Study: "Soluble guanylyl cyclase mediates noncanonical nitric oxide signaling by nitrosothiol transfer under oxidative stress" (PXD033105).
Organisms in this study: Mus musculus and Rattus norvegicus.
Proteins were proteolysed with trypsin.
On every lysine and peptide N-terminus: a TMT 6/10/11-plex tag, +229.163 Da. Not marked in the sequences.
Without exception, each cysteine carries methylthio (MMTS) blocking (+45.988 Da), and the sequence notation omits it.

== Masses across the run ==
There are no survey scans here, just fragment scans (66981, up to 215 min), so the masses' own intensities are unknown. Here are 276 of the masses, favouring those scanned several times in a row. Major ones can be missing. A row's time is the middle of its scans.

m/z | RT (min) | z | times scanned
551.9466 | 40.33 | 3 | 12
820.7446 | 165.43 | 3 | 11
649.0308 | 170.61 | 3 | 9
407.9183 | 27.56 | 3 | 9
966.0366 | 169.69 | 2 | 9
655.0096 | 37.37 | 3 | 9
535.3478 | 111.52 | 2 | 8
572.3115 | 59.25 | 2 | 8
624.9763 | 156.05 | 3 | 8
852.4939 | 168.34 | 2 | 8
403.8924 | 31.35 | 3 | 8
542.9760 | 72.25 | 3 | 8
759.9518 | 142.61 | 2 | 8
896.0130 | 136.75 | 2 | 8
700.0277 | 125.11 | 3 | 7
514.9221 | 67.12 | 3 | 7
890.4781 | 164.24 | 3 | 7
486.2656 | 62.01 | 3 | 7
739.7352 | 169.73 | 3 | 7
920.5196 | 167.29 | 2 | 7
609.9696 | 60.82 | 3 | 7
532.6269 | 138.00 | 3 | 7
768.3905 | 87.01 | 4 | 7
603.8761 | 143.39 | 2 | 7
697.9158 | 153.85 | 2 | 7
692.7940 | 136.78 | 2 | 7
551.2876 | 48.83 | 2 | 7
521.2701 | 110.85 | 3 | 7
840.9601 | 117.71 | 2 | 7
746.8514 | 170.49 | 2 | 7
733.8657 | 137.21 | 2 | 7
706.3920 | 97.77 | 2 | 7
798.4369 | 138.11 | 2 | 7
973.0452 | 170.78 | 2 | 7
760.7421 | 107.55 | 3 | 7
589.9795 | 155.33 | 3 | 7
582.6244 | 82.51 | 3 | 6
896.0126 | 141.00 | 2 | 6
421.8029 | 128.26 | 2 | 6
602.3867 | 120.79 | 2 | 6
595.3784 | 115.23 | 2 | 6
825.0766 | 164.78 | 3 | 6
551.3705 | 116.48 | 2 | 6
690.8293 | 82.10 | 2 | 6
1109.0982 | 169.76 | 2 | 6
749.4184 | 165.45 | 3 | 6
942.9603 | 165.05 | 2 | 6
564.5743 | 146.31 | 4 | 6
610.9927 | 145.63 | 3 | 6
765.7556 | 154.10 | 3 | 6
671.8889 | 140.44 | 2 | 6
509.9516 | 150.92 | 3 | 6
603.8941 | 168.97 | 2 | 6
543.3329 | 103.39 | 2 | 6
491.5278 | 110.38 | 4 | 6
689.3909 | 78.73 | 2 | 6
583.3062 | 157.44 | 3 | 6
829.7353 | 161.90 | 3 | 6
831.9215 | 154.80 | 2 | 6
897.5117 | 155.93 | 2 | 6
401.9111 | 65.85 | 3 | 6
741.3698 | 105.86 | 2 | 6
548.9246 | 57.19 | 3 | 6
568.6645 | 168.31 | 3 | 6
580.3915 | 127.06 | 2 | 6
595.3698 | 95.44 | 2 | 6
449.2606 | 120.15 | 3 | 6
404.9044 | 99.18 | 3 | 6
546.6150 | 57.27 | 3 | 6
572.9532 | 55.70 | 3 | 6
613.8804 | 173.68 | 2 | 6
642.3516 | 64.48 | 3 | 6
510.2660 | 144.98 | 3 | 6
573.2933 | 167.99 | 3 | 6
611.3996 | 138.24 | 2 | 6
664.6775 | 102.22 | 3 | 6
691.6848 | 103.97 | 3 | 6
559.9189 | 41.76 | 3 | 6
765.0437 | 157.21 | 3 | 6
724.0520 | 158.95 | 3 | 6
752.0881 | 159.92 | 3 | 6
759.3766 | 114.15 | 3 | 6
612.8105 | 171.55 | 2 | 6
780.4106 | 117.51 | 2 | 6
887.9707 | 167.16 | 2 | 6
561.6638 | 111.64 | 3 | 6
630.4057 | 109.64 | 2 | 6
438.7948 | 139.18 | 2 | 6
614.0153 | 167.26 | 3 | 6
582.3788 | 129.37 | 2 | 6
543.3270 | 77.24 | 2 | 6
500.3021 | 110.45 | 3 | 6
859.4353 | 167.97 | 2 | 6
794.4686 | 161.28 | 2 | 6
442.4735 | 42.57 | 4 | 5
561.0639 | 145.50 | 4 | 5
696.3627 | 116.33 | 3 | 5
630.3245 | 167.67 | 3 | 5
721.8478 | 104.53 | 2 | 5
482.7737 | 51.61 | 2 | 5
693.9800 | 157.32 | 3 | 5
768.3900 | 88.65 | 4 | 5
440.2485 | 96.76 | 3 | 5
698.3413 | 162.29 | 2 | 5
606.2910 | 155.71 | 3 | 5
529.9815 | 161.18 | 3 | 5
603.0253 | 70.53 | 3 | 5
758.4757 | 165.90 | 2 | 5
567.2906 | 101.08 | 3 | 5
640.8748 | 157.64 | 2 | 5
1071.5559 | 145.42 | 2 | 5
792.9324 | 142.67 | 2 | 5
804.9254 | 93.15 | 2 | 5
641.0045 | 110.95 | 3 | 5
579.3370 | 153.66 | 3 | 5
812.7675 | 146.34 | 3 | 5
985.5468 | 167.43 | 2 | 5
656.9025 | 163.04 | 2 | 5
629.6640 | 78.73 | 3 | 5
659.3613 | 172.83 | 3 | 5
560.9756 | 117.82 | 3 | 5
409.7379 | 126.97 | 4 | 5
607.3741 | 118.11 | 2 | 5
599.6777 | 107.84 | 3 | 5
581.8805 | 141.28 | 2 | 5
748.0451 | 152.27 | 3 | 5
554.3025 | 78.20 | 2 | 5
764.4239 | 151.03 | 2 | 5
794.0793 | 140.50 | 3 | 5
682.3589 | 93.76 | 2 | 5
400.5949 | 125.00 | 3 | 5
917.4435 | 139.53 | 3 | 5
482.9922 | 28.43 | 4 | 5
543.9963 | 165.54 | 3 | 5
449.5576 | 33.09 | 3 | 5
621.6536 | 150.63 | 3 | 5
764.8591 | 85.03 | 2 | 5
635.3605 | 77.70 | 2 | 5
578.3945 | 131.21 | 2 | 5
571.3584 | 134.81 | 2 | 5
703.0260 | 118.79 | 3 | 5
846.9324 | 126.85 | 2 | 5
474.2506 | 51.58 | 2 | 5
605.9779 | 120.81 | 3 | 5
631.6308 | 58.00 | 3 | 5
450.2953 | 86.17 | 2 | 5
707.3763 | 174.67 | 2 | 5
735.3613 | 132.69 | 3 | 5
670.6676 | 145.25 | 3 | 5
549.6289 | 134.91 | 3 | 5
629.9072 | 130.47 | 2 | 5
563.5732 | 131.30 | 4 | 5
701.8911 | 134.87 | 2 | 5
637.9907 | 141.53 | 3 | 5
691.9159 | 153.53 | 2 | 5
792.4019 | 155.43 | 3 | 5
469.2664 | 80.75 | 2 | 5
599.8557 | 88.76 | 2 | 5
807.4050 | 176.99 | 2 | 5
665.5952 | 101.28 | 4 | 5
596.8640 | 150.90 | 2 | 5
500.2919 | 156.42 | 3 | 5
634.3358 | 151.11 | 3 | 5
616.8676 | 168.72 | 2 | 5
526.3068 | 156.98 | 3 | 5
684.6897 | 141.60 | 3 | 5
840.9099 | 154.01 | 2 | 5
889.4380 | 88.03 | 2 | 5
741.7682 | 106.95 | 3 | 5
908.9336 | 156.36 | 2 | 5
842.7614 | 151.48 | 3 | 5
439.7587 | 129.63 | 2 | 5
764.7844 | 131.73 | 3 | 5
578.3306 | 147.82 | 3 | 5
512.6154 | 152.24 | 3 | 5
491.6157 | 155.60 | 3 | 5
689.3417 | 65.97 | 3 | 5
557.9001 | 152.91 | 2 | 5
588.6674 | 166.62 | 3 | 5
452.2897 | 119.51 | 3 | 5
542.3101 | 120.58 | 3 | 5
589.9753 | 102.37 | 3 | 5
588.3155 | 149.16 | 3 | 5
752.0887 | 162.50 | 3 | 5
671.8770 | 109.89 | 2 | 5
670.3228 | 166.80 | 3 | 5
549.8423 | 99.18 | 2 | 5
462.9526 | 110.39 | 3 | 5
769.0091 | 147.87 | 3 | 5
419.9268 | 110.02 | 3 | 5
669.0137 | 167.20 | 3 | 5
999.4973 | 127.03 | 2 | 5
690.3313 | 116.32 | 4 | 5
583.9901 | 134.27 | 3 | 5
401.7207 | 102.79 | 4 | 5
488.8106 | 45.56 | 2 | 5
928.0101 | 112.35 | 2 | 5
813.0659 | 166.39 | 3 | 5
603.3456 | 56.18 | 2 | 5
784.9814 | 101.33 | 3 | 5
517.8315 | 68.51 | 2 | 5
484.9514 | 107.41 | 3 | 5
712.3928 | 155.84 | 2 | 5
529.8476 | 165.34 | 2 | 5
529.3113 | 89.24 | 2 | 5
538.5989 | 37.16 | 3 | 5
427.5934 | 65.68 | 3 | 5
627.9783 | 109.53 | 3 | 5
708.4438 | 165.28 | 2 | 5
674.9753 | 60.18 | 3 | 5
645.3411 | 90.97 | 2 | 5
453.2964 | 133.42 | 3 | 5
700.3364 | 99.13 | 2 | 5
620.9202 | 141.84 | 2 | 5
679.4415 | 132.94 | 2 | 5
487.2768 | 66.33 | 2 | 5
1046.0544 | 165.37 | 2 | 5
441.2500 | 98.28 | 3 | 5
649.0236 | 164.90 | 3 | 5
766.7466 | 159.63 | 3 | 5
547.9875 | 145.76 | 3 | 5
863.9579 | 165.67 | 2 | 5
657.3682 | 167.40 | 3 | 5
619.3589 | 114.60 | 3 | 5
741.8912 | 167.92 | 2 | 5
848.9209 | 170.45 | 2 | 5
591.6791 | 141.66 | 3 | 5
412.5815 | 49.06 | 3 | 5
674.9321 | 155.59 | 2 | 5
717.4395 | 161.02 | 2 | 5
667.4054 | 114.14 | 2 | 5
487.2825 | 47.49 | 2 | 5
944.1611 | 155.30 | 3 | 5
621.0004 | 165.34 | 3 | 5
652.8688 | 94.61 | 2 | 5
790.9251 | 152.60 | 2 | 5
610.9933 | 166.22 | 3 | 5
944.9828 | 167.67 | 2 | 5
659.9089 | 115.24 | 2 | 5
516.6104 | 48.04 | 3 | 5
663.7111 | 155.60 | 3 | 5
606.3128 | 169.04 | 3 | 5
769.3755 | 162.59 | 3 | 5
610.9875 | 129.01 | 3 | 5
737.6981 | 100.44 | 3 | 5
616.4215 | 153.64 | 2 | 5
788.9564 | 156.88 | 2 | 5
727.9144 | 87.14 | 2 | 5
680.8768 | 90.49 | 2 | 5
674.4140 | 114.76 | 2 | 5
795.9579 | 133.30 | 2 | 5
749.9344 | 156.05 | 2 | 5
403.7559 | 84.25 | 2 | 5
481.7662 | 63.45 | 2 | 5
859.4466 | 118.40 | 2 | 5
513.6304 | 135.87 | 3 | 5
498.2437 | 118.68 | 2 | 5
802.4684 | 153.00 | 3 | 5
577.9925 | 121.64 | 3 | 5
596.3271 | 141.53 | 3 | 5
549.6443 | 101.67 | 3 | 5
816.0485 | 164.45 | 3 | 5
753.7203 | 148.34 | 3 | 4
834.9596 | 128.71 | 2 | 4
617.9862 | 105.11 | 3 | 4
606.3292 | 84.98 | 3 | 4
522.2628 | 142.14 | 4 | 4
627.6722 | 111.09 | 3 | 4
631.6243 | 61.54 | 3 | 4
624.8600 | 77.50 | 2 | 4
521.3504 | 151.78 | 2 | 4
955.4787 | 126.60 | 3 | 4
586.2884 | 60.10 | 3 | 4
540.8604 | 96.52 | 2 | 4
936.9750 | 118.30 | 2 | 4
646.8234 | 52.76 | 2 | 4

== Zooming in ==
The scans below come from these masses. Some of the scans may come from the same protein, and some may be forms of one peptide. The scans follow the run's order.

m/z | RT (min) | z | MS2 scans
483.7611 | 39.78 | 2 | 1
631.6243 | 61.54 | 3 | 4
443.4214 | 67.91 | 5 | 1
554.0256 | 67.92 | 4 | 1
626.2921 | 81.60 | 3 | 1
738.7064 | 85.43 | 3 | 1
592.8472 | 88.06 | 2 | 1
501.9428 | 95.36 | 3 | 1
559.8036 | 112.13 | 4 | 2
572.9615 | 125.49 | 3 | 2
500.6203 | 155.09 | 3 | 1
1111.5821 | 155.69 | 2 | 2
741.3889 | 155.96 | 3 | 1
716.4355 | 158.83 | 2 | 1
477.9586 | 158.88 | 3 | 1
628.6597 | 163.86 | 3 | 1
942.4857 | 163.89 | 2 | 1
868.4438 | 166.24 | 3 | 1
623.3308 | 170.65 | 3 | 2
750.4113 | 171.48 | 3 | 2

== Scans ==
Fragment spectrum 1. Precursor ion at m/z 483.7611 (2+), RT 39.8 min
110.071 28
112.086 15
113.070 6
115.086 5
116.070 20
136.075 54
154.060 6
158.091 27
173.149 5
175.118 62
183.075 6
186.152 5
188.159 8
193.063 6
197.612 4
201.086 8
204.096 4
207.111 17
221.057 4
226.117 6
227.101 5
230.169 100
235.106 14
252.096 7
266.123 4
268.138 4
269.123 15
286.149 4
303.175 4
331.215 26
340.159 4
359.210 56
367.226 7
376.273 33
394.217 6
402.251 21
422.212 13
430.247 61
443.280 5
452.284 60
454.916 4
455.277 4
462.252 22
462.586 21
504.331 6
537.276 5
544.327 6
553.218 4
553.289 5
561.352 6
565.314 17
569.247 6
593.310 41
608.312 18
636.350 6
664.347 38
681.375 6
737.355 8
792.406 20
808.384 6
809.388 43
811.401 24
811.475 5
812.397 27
Possible peptides: unidentified

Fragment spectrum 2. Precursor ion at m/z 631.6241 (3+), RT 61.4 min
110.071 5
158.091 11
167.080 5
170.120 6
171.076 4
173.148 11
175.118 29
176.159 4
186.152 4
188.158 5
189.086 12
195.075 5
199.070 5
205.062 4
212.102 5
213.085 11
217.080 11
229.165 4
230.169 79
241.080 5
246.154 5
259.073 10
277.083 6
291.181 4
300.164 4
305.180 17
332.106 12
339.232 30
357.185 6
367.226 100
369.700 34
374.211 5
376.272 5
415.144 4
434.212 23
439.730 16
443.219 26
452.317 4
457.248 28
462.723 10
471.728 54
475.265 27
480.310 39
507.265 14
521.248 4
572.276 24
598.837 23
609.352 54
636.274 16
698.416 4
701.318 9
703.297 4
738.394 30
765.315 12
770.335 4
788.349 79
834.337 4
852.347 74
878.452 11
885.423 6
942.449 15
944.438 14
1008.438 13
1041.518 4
Possible peptides:
1) HLEEM(ox)GVSEDM(ox)QAR, 0.99
Source protein: Prostacyclin synthase (Ptgis, Q62969, Rattus norvegicus)
Fragment ions:
110.071: imm(H)
158.091: y1-17
175.118: y1
189.086: internal SE-28
199.070: internal SE-18
205.062: internal M(ox)G
217.080: internal SE
230.169: intact tag
246.154: y2
259.073: internal EM(ox)-18
277.083: internal EM(ox)
305.180: b3^2
332.106: internal SED
339.232: a1
357.185: y3-17
367.226: b1
369.700: b4^2
374.211: y3
434.212: b5-18^2
443.219: b5^2
452.317: a2
457.248: y4-64
462.723: b6-18^2
471.728: b6^2
480.310: b2
521.248: y4
572.276: y5-64
609.352: b3
636.274: y5
701.318: y6-64
738.394: b4
765.315: y6
788.349: y7-64
834.337: y7-18
852.347: y7
878.452: b6-64
885.423: b5
942.449: b6
944.438: y9-64
1008.438: y9
1041.518: b7

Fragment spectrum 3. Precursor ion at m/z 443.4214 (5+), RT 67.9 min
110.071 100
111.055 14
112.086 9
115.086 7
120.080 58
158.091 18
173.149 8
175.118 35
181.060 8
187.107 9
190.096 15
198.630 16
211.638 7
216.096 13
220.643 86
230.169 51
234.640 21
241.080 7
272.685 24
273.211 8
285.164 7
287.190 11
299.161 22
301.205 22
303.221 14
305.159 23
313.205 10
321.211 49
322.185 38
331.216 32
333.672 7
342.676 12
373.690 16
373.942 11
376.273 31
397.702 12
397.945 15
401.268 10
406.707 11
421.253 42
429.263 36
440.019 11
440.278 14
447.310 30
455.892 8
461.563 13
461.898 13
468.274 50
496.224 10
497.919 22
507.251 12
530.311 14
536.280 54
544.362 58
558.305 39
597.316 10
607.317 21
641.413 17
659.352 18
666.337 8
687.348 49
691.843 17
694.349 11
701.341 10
Possible peptides:
1) THESQALDRDHSADVFR, 0.99
Source protein: Prostacyclin synthase (Ptgis, Q62969, Rattus norvegicus)
Fragment ions:
110.071: imm(H)
112.086: imm(R-17)
120.080: imm(F)
158.091: y1-17
175.118: y1
216.096: internal SQ
230.169: intact tag
234.640: b2^2
299.161: b3^2
303.221: a1
305.159: y2-17
322.185: y2
331.216: b1
333.672: b4-18^2
342.676: b4^2
397.702: b5-18^2
406.707: b5^2
421.253: y3
440.019: precursor-17^5
440.278: a2
461.563: b10^3
461.898: b10^3 M+1
468.274: b2
496.224: internal RDHS
507.251: b11^3
536.280: y4
597.316: b3
607.317: y5
666.337: b4-18
691.843: b10^2
694.349: y6
701.341: y12^2

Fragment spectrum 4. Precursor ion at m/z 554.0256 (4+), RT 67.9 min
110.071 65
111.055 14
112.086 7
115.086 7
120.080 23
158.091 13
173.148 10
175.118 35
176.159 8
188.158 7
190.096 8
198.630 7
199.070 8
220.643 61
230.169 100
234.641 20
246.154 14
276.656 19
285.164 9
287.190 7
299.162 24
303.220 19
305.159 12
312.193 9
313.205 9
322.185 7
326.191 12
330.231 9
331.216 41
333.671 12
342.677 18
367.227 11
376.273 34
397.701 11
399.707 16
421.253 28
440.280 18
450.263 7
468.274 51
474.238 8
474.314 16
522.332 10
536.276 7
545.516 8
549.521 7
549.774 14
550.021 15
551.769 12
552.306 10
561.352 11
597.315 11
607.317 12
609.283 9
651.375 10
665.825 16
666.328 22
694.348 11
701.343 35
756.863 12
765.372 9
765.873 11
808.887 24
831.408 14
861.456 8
Same neutral mass as scan 3, in a different charge state and at about the same time. The peaks in common include that scan's b4^2, y1, y2, y3, y4, y5, y6 and y12^2.
Possible peptides:
1) THESQALDRDHSADVFR, 0.99
Source protein: Prostacyclin synthase (Ptgis, Q62969, Rattus norvegicus)
Fragment ions:
110.071: imm(H)
112.086: imm(R-17)
120.080: imm(F)
158.091: y1-17
175.118: y1
230.169: intact tag
234.641: b2^2
299.162: b3^2
303.220: a1
305.159: y2-17
322.185: y2
331.216: b1
333.671: b4-18^2
342.677: b4^2
397.701: b5-18^2
421.253: y3
440.280: a2
450.263: b2-18
468.274: b2
536.276: y4
549.521: precursor-18^4
549.774: precursor-17^4
550.021: precursor-17^4 M+1
551.769: y9^2
597.315: b3
607.317: y5
609.283: y10^2
665.825: y11^2
666.328: y11^2 M+1
694.348: y6
701.343: y12^2
756.863: y13-17^2
765.372: y13^2
765.873: y13^2 M+1
808.887: y14^2
831.408: y7

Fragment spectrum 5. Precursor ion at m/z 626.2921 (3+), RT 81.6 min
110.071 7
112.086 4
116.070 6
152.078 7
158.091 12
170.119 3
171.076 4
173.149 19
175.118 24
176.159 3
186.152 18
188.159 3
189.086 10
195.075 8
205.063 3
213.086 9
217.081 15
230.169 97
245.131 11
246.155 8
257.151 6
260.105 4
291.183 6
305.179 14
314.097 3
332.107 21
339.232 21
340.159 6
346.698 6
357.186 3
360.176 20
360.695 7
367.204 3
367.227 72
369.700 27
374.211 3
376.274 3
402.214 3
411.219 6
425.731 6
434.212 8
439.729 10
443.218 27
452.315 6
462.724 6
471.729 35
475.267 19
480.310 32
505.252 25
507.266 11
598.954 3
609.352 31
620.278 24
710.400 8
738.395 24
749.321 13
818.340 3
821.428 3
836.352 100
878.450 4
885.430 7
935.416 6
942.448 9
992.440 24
Against scan 2, the neutral mass is about 16.00 Da lighter. The peaks in common include scan 2's b4^2, b5, b5^2, b6, b6^2, y1, y2 and y3. Shifted by that mass: that scan's y4 to 505.252, y5 to 620.278, y6 to 749.321, y7 to 836.352, y9 to 992.440.
Possible peptides:
1) HLEEM(ox)GVSEDMQAR, 0.99
Source protein: Prostacyclin synthase (Ptgis, Q62969, Rattus norvegicus)
Fragment ions:
110.071: imm(H)
112.086: imm(R-17)
158.091: y1-17
175.118: y1
189.086: internal SE-28
205.063: internal M(ox)G
217.081: internal SE
230.169: intact tag
246.155: y2
260.105: internal MQ
305.179: b3^2
314.097: internal SED-18
332.107: internal SED
339.232: a1
357.186: y3-17
360.695: b4-18^2
367.227: b1
369.700: b4^2
374.211: y3
434.212: b5-18^2
443.218: b5^2
452.315: a2
462.724: b6-18^2
471.729: b6^2
480.310: b2
505.252: y4
609.352: b3
620.278: y5
710.400: a4
738.395: b4
749.321: y6
818.340: y7-18
821.428: b5-64
836.352: y7
878.450: b6-64
885.430: b5
935.416: y8
942.448: b6
992.440: y9

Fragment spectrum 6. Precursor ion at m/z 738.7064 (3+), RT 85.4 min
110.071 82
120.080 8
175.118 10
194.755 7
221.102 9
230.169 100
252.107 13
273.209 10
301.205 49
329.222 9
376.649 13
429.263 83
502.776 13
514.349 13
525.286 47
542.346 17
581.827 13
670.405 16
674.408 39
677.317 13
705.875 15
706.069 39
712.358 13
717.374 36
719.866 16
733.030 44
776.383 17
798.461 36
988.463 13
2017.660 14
Possible peptides:
1) AQLQQHNLEM(ox)VGESTRQ, 0.99
Source protein: Upstream stimulatory factor 2 (Usf2, Q63665, Rattus norvegicus)
Fragment ions:
110.071: imm(H)
230.169: intact tag
252.107: internal HN
273.209: a1
301.205: b1
429.263: b2
514.349: a3
525.286: b7^2
542.346: b3
581.827: b8^2
670.405: b4
677.317: y6
717.374: precursor-64^3
719.866: b10^2
733.030: precursor-17^3
776.383: y7
798.461: b5
988.463: y9-64

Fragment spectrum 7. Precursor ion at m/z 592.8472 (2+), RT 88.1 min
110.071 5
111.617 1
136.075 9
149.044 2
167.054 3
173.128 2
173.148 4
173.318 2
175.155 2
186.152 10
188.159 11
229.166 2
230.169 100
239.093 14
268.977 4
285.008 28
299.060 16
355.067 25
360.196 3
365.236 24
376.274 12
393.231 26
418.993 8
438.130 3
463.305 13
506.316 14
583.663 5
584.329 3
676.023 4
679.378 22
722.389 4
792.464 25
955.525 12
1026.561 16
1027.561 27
Possible peptides: not identified

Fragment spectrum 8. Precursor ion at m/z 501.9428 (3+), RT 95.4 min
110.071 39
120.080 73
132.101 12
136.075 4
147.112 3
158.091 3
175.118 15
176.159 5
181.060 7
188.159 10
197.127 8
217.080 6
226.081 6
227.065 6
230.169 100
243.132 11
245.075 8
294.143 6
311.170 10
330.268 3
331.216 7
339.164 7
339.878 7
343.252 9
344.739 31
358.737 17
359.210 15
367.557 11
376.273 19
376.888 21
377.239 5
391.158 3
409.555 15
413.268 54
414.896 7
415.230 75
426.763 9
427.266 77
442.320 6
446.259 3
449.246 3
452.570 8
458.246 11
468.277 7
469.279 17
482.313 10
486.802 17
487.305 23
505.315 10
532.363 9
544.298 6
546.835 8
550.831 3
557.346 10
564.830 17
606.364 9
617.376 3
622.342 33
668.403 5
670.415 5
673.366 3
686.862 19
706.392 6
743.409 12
Possible peptides:
1) EKHFQDEL, 0.95
Source protein: Thioredoxin domain-containing protein 12 (Txndc12, Q498E0, Rattus norvegicus)
Fragment ions:
110.071: imm(H)
120.080: imm(F)
132.101: y1
230.169: intact tag
243.132: y2-18
331.216: a1
358.737: b2^2
359.210: b1
391.158: internal FQD
427.266: b3^2
564.830: b5^2
622.342: b6^2
686.862: b7^2

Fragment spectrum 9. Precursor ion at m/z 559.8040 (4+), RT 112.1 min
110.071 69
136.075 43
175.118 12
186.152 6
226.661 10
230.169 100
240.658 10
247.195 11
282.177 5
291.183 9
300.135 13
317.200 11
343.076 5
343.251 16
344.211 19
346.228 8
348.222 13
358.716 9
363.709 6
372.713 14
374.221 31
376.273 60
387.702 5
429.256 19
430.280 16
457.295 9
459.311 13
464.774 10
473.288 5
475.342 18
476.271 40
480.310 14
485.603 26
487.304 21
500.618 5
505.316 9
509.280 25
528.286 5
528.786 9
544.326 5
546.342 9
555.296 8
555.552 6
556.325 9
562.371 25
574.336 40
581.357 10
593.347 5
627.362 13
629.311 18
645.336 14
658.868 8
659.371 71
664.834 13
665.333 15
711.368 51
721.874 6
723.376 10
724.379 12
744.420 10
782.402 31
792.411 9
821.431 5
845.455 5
Possible peptides:
1) GSLSVGDKDHACSVK, 0.99
Source protein: Prostacyclin synthase (Ptgis, Q62969, Rattus norvegicus)
Fragment ions:
110.071: imm(H)
230.169: intact tag
346.228: a2
374.221: b2
376.273: y1
459.311: a3
473.288: internal DK
475.342: y2
485.603: b10^3
487.304: b3
509.280: b11^3
546.342: a4
555.296: precursor-18^4
555.552: precursor-17^4
556.325: b4-18
562.371: y3
574.336: b4
593.347: b8-17^2
645.336: internal GDKD
659.371: b9^2
711.368: y4
782.402: y5
845.455: b7

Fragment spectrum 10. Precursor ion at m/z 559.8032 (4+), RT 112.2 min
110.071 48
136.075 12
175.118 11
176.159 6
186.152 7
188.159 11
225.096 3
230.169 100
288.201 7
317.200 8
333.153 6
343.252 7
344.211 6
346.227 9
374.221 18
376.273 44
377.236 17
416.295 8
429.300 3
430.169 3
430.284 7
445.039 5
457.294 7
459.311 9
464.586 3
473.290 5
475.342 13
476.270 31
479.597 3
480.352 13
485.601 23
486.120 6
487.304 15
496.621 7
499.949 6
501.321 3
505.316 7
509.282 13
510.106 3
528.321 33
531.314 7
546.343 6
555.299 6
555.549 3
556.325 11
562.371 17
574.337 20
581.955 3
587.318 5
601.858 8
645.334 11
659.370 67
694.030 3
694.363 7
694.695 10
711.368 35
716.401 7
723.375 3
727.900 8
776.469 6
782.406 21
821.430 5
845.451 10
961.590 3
Same precursor as scan 9 and at about the same time. Recurring here: scan 9's b9^2, b10^3, b11^3, y1, y2, y3, y4 and y5.
Possible peptides:
1) GSLSVGDKDHACSVK, 0.99
Source protein: Prostacyclin synthase (Ptgis, Q62969, Rattus norvegicus)
Fragment ions:
110.071: imm(H)
230.169: intact tag
346.227: a2
374.221: b2
376.273: y1
459.311: a3
464.586: y8^3
473.290: internal DK
475.342: y2
485.601: b10^3
487.304: b3
509.282: b11^3
546.343: a4
555.299: precursor-18^4
555.549: precursor-17^4
556.325: b4-18
562.371: y3
574.337: b4
601.858: b8^2
645.334: internal GDKD
659.370: b9^2
711.368: y4
727.900: b10^2
782.406: y5
845.451: b7

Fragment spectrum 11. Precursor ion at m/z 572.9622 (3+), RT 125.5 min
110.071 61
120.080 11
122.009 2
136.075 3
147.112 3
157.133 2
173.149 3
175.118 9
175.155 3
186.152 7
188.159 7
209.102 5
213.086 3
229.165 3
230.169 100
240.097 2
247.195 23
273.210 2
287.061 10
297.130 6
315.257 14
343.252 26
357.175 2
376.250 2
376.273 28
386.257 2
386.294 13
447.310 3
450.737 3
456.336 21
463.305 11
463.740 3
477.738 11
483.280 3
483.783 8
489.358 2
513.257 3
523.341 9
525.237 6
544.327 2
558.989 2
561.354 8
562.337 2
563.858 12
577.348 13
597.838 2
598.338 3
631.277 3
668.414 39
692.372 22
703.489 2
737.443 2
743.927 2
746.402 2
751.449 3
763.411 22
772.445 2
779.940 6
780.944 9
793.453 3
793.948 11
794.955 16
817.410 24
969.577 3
Possible peptides:
1) IIPDCHADNSK, 0.99
Source protein: Upstream stimulatory factor 2 (Usf2, Q63665, Rattus norvegicus)
Fragment ions:
110.071: imm(H)
209.102: internal HA
213.086: internal PD
230.169: intact tag
287.061: internal CH
315.257: a1
343.252: b1
376.273: y1
450.737: y6^2
456.336: b2
463.305: y2
477.738: b6^2
513.257: b7^2
525.237: y7^2
577.348: y3
631.277: y9^2
668.414: b4
692.372: y4
763.411: y5
817.410: b5

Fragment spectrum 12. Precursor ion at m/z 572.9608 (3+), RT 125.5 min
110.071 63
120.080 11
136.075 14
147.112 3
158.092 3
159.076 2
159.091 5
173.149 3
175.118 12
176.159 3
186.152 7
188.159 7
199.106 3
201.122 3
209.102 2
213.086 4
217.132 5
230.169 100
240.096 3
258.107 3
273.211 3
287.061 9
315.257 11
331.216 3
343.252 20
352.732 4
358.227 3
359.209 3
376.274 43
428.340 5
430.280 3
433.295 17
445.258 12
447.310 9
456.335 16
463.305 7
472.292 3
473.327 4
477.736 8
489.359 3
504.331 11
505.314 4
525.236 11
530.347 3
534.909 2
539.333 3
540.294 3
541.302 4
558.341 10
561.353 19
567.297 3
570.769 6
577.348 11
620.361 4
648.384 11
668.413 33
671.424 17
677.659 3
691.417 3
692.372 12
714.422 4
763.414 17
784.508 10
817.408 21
The same precursor as scan 11 and at about the same time. Shared peaks include that scan's b5, b6^2, y1, y2, y3, y4, y5 and y7^2.
Possible peptides:
1) IIPDCHADNSK, 0.99
Source protein: Upstream stimulatory factor 2 (Usf2, Q63665, Rattus norvegicus)
Fragment ions:
110.071: imm(H)
209.102: internal HA
213.086: internal PD
230.169: intact tag
287.061: internal CH
315.257: a1
343.252: b1
376.274: y1
428.340: a2
456.335: b2
463.305: y2
477.736: b6^2
525.236: y7^2
570.769: b8^2
577.348: y3
668.413: b4
692.372: y4
763.414: y5
817.408: b5

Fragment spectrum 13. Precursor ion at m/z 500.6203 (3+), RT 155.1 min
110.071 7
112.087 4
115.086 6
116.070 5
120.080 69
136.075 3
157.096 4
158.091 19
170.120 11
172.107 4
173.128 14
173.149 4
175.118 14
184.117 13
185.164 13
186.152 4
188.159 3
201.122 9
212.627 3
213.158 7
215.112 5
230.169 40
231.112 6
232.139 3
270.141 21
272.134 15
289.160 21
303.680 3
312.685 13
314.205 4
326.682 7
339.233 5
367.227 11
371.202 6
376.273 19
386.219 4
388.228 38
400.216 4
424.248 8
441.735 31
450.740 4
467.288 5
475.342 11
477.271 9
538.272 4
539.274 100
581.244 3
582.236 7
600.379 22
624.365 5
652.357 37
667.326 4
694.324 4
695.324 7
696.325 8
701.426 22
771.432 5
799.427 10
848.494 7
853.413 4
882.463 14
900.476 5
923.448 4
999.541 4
Possible peptides:
1) HGDIFTVLVGGR, 0.99
Source protein: Prostacyclin synthase (Ptgis, Q62969, Rattus norvegicus)
Fragment ions:
110.071: imm(H)
112.087: imm(R-17)
120.080: imm(F)
157.096: internal VG
158.091: y1-17
173.128: internal TV-28
175.118: y1
184.117: b1^2
185.164: internal VL-28
201.122: internal TV
212.627: b2^2
213.158: internal VL
215.112: y2-17
230.169: intact tag
232.139: y2
270.141: b3^2
272.134: y3-17
289.160: y3
314.205: internal TVL
326.682: b4^2
339.233: a1
367.227: b1
371.202: y4-17
388.228: y4
400.216: b5^2
424.248: b2
441.735: b6-18^2
450.740: b6^2
539.274: b3
600.379: y6
624.365: a4
652.357: b4
701.426: y7
771.432: a5
799.427: b5
848.494: y8
882.463: b6-18
900.476: b6
999.541: b7

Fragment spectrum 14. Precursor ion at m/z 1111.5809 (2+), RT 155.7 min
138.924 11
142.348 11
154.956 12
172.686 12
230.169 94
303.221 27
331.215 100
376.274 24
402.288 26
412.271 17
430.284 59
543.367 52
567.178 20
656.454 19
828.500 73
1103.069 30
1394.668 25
Possible peptides:
1) TVLLGDSTEGGSGWQEK, 0.90
Source protein: Prostacyclin synthase (Ptgis, Q62969, Rattus norvegicus)
Fragment ions:
230.169: intact tag
303.221: a1
331.215: b1
376.274: y1
402.288: a2
412.271: b2-18
430.284: b2
543.367: b3
656.454: b4
828.500: b6
1103.069: precursor-17^2
1394.668: y11

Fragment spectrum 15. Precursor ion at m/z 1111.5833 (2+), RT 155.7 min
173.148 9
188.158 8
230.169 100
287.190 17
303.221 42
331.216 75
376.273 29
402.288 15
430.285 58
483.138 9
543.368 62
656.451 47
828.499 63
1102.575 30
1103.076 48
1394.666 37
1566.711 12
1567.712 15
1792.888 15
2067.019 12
Same precursor as scan 14 and at about the same time. The peaks in common include scan 14's b1, b2, b3, b4, b6, y1 and y11.
Possible peptides:
1) TVLLGDSTEGGSGWQEK, 0.90
Source protein: Prostacyclin synthase (Ptgis, Q62969, Rattus norvegicus)
Fragment ions:
230.169: intact tag
303.221: a1
331.216: b1
376.273: y1
402.288: a2
430.285: b2
543.368: b3
656.451: b4
828.499: b6
1102.575: precursor-18^2
1103.076: precursor-17^2
1394.666: y11
1566.711: y13
1567.712: y13 M+1
1792.888: y15

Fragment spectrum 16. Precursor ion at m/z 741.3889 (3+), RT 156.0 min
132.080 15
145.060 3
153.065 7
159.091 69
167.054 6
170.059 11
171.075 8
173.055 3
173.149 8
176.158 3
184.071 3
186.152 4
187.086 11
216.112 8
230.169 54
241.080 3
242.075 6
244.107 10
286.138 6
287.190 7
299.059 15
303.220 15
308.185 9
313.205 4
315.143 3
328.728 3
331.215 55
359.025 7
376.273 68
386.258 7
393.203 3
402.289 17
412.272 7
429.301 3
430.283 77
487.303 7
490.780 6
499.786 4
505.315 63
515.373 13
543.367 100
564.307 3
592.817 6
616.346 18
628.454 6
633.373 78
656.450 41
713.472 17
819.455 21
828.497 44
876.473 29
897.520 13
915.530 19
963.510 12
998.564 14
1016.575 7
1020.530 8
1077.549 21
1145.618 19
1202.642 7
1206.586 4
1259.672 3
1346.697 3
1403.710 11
The same neutral mass as scan 14, in a different charge state and at about the same time. Shared peaks include scan 14's b1, b2, b3, b4, b6 and y1.
Possible peptides:
1) TVLLGDSTEGGSGWQEK, 0.99
Source protein: Prostacyclin synthase (Ptgis, Q62969, Rattus norvegicus)
Fragment ions:
145.060: internal GS
159.091: imm(W)
173.055: internal GD
216.112: internal GW-28
230.169: intact tag
244.107: internal GW
286.138: internal LGD
303.220: a1
308.185: y3-18^2
315.143: internal WQ
331.215: b1
376.273: y1
402.289: a2
412.272: b2-18
430.283: b2
487.303: y2-18
505.315: y2
515.373: a3
543.367: b3
616.346: y3-17
628.454: a4
633.373: y3
656.450: b4
713.472: b5
819.455: y4
828.497: b6
876.473: y5
897.520: b7-18
915.530: b7
963.510: y6
998.564: b8-18
1016.575: b8
1020.530: y7
1077.549: y8
1145.618: b9
1202.642: b10
1206.586: y9
1259.672: b11
1346.697: b12
1403.710: b13

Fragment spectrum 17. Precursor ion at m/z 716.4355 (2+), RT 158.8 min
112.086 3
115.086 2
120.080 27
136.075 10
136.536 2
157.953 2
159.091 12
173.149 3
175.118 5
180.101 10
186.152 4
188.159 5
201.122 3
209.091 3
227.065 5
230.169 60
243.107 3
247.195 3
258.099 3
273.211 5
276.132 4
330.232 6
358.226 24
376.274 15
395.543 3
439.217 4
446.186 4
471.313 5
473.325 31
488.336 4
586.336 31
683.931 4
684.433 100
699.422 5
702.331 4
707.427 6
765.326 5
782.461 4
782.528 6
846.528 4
Possible peptides:
1) QLDLM(ox)LPK, 0.99
Source protein: Prostacyclin synthase (Ptgis, Q62969, Rattus norvegicus)
Fragment ions:
230.169: intact tag
330.232: a1
358.226: b1
376.274: y1
471.313: b2
473.325: y2
586.336: b3
684.433: precursor-64^2
699.422: b4
707.427: precursor-18^2
782.461: b5-64
782.528: y5-64
846.528: y5

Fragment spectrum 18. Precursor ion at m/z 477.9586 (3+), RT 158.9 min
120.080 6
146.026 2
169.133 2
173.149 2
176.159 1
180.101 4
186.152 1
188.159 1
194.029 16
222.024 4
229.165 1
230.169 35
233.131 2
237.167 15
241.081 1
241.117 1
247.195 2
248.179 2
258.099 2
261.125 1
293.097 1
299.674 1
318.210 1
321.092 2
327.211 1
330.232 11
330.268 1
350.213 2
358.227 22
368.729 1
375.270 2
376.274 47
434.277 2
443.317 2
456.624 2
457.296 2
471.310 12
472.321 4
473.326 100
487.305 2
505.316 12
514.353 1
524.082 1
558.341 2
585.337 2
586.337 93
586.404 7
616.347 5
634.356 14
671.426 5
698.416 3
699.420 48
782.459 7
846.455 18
The same neutral mass as scan 17, at another charge and at about the same time. Shared peaks include that scan's b1, b2, b3, b4, y1 and y2.
Possible peptides:
1) QLDLM(ox)LPK, 0.99
Source protein: Prostacyclin synthase (Ptgis, Q62969, Rattus norvegicus)
Fragment ions:
230.169: intact tag
233.131: internal LM(ox)-28
237.167: y2^2
261.125: internal LM(ox)
330.232: a1
358.227: b1
376.274: y1
443.317: a2
456.624: precursor-64^3
471.310: b2
473.326: y2
558.341: a3
586.337: b3
586.404: y3
671.426: a4
699.420: b4
782.459: b5-64
846.455: b5

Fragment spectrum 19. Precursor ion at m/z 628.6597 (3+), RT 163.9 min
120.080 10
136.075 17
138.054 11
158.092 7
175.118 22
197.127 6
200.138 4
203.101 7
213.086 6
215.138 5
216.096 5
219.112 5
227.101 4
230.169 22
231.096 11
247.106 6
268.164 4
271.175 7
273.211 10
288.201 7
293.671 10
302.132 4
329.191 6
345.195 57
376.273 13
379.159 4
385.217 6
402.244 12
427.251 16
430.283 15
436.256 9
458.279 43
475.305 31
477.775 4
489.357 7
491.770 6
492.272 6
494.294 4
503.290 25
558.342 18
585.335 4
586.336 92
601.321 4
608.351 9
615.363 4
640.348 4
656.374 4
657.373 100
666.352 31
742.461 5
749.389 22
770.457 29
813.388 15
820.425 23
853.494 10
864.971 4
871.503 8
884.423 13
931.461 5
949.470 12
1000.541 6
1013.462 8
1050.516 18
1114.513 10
Possible peptides:
1) DLQALTEAM(ox)YTNLR, 0.99
Source protein: Prostacyclin synthase (Ptgis, Q62969, Rattus norvegicus)
Fragment ions:
136.075: imm(Y)
158.092: y1-17
175.118: y1
197.127: internal LT-18
203.101: internal TE-28
213.086: internal TE-18
215.138: internal LT
216.096: internal TN
230.169: intact tag
231.096: internal TE
271.175: y2-17
288.201: y2
302.132: internal TEA
345.195: b1
379.159: internal YTN
385.217: y3-17
402.244: y3
430.283: a2
458.279: b2
503.290: y4
558.342: a3
586.336: b3
640.348: b4-17
657.373: b4
666.352: y5
742.461: a5
749.389: y6-64
770.457: b5
813.388: y6
820.425: y7-64
853.494: b6-18
871.503: b6
884.423: y7
949.470: y8-64
1000.541: b7
1013.462: y8
1050.516: y9-64
1114.513: y9

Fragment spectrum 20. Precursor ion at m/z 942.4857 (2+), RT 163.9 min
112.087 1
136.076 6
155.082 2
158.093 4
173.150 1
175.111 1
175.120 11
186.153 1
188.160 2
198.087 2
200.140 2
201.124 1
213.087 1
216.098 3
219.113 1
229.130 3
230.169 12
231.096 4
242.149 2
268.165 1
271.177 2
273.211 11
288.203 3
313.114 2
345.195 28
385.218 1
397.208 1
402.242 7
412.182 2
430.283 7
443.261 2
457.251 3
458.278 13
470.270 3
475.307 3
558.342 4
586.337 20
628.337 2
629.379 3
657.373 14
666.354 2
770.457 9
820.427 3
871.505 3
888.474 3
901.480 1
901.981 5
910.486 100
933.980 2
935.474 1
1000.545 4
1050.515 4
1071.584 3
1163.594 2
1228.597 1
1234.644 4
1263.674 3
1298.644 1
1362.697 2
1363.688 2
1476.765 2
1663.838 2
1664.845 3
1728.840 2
Same neutral mass as scan 19, at another charge and at about the same time. The peaks in common include that scan's b4, b5, b6, b7, y1, y2, y3 and y5.
Possible peptides:
1) DLQALTEAM(ox)YTNLR, 0.99
Source protein: Prostacyclin synthase (Ptgis, Q62969, Rattus norvegicus)
Fragment ions:
112.087: imm(R-17)
136.076: imm(Y)
158.093: y1-17
175.120: y1
198.087: internal TN-18
213.087: internal TE-18
216.098: internal TN
230.169: intact tag
231.096: internal TE
242.149: internal LQ
271.177: y2-17
288.203: y2
345.195: b1
385.218: y3-17
402.242: y3
430.283: a2
458.278: b2
558.342: a3
586.337: b3
629.379: a4
657.373: b4
666.354: y5
770.457: b5
820.427: y7-64
871.505: b6
910.486: precursor-64^2
933.980: precursor-17^2
1000.545: b7
1050.515: y9-64
1071.584: b8
1163.594: y10-64
1234.644: y11-64
1298.644: y11
1362.697: y12-64
1363.688: y12-64 M+1

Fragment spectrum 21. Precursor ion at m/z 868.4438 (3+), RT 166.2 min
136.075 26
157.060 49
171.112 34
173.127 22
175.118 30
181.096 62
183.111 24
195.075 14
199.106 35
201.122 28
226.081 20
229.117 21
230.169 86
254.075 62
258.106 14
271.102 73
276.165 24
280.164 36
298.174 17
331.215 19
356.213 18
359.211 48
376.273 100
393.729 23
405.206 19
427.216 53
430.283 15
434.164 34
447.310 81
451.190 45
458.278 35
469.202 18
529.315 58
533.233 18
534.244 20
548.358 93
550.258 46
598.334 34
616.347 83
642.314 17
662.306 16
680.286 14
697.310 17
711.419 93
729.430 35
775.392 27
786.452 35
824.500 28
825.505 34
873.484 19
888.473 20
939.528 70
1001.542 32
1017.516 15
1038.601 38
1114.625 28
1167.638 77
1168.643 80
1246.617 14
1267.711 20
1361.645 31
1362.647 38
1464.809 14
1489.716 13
Possible peptides:
1) EVASLGSQLQDTQELLQEETR, 0.99
Source protein: Myosin heavy chain 11 (Myh11, A0A8I5ZNN9, Rattus norvegicus)
Fragment ions:
175.118: y1
230.169: intact tag
276.165: y2
331.215: a1
356.213: internal ELL
359.211: b1
405.206: y3
430.283: a2
458.278: b2
529.315: b3
534.244: y4
598.334: b4-18
616.347: b4
662.306: y5
711.419: b5-18
729.430: b5
775.392: y6
786.452: b6
873.484: b7
888.473: y7
1001.542: b8
1017.516: y8
1114.625: b9
1246.617: y10
1361.645: y11
1362.647: y11 M+1
1489.716: y12

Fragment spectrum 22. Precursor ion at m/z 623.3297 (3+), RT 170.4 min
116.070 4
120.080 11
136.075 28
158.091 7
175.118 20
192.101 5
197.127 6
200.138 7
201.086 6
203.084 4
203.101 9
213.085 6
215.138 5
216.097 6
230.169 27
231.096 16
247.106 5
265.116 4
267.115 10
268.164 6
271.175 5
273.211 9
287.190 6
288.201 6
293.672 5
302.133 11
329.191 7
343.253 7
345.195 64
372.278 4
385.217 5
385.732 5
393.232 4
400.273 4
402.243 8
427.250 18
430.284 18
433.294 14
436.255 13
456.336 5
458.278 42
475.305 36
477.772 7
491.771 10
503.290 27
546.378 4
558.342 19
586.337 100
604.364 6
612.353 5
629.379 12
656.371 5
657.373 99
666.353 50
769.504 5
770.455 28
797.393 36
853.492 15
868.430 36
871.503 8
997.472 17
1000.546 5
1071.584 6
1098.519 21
Compared with scan 20, this peptide measures about 15.99 Da lighter. Shared peaks include that scan's b5, b6, b7, b8, y1, y2, y3 and y5.
Possible peptides:
1) DLQALTEAMYTNLR, 0.99
Source protein: Prostacyclin synthase (Ptgis, Q62969, Rattus norvegicus)
Fragment ions:
136.075: imm(Y)
158.091: y1-17
175.118: y1
197.127: internal LT-18
201.086: internal EA
203.084: internal AM
203.101: internal TE-28
213.085: internal TE-18
215.138: internal LT
216.097: internal TN
230.169: intact tag
231.096: internal TE
247.106: internal YT-18
265.116: internal YT
271.175: y2-17
288.201: y2
302.133: internal TEA
345.195: b1
385.217: y3-17
402.243: y3
430.284: a2
458.278: b2
503.290: y4
558.342: a3
586.337: b3
629.379: a4
657.373: b4
666.353: y5
770.455: b5
797.393: y6
853.492: b6-18
868.430: y7
871.503: b6
997.472: y8
1000.546: b7
1071.584: b8
1098.519: y9

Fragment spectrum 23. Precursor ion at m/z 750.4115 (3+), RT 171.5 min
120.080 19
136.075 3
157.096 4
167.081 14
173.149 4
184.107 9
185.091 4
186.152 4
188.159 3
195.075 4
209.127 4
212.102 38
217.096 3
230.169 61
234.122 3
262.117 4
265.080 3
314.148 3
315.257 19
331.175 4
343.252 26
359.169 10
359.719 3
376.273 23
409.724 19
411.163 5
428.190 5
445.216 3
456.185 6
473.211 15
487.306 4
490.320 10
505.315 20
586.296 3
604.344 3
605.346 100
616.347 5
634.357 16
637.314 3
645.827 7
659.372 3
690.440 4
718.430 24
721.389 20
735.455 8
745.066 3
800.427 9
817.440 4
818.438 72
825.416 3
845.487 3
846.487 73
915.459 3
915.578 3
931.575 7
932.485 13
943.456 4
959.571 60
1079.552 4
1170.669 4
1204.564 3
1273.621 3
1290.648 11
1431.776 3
Possible peptides:
1) IFDLQLPNFNPSEEK, 0.99
Source protein: Prostacyclin synthase (Ptgis, Q62969, Rattus norvegicus)
Fragment ions:
120.080: imm(F)
157.096: internal PS-28
167.081: internal PS-18
184.107: internal PN-28
185.091: internal PS
212.102: internal PN
230.169: intact tag
234.122: internal NF-28
262.117: internal NF
315.257: a1
343.252: b1
359.169: internal PNF
376.273: y1
409.724: y5^2
473.211: internal PNFN
487.306: y2-18
490.320: b2
505.315: y2
605.346: b3
616.347: y3-18
634.357: y3
637.314: y9-17^2
645.827: y9^2
690.440: a4
718.430: b4
721.389: y4
800.427: y5-18
818.438: y5
846.487: b5
915.459: y6-17
931.575: a6
932.485: y6
959.571: b6
1079.552: y7
1170.669: b8
1273.621: y9-17
1290.648: y9
1431.776: b10

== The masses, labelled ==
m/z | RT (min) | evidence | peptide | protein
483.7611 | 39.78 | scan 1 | unknown | -
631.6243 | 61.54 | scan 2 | HLEEM(ox)GVSEDM(ox)QAR | Ptgis
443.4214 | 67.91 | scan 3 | THESQALDRDHSADVFR | Ptgis
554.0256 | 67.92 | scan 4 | THESQALDRDHSADVFR | Ptgis
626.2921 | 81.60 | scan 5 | HLEEM(ox)GVSEDMQAR | Ptgis
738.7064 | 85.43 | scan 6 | AQLQQHNLEM(ox)VGESTRQ | Usf2
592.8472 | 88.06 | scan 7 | unknown | -
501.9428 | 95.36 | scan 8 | EKHFQDEL | Txndc12
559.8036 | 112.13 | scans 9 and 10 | GSLSVGDKDHACSVK | Ptgis
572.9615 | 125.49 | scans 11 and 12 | IIPDCHADNSK | Usf2
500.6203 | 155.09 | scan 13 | HGDIFTVLVGGR | Ptgis
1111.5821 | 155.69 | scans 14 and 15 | TVLLGDSTEGGSGWQEK | Ptgis
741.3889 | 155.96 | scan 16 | TVLLGDSTEGGSGWQEK | Ptgis
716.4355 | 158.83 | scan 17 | QLDLM(ox)LPK | Ptgis
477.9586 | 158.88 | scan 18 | QLDLM(ox)LPK | Ptgis
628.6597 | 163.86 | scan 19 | DLQALTEAM(ox)YTNLR | Ptgis
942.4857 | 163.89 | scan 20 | DLQALTEAM(ox)YTNLR | Ptgis
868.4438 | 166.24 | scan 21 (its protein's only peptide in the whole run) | EVASLGSQLQDTQELLQEETR | Myh11 (rests on one peptide)
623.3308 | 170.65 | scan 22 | DLQALTEAMYTNLR | Ptgis
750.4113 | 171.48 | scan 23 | IFDLQLPNFNPSEEK | Ptgis

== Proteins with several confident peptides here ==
- Scans 2, 3, 4, 5, 9, 10, 13, 14, 15, 16, 17, 18, 19, 20, 22 and 23: 8 peptides of Prostacyclin synthase (Ptgis, Q62969, Rattus norvegicus). These scans cover residues 62-73, 108-122, 133-163, 190-206, 210-217, 221-235 and 263-276 of its 501 residues.
- Scans 6, 11 and 12: 2 peptides of Upstream stimulatory factor 2 (Usf2, Q63665, Rattus norvegicus). These scans cover residues 261-271 and 330-346 of its 346 residues.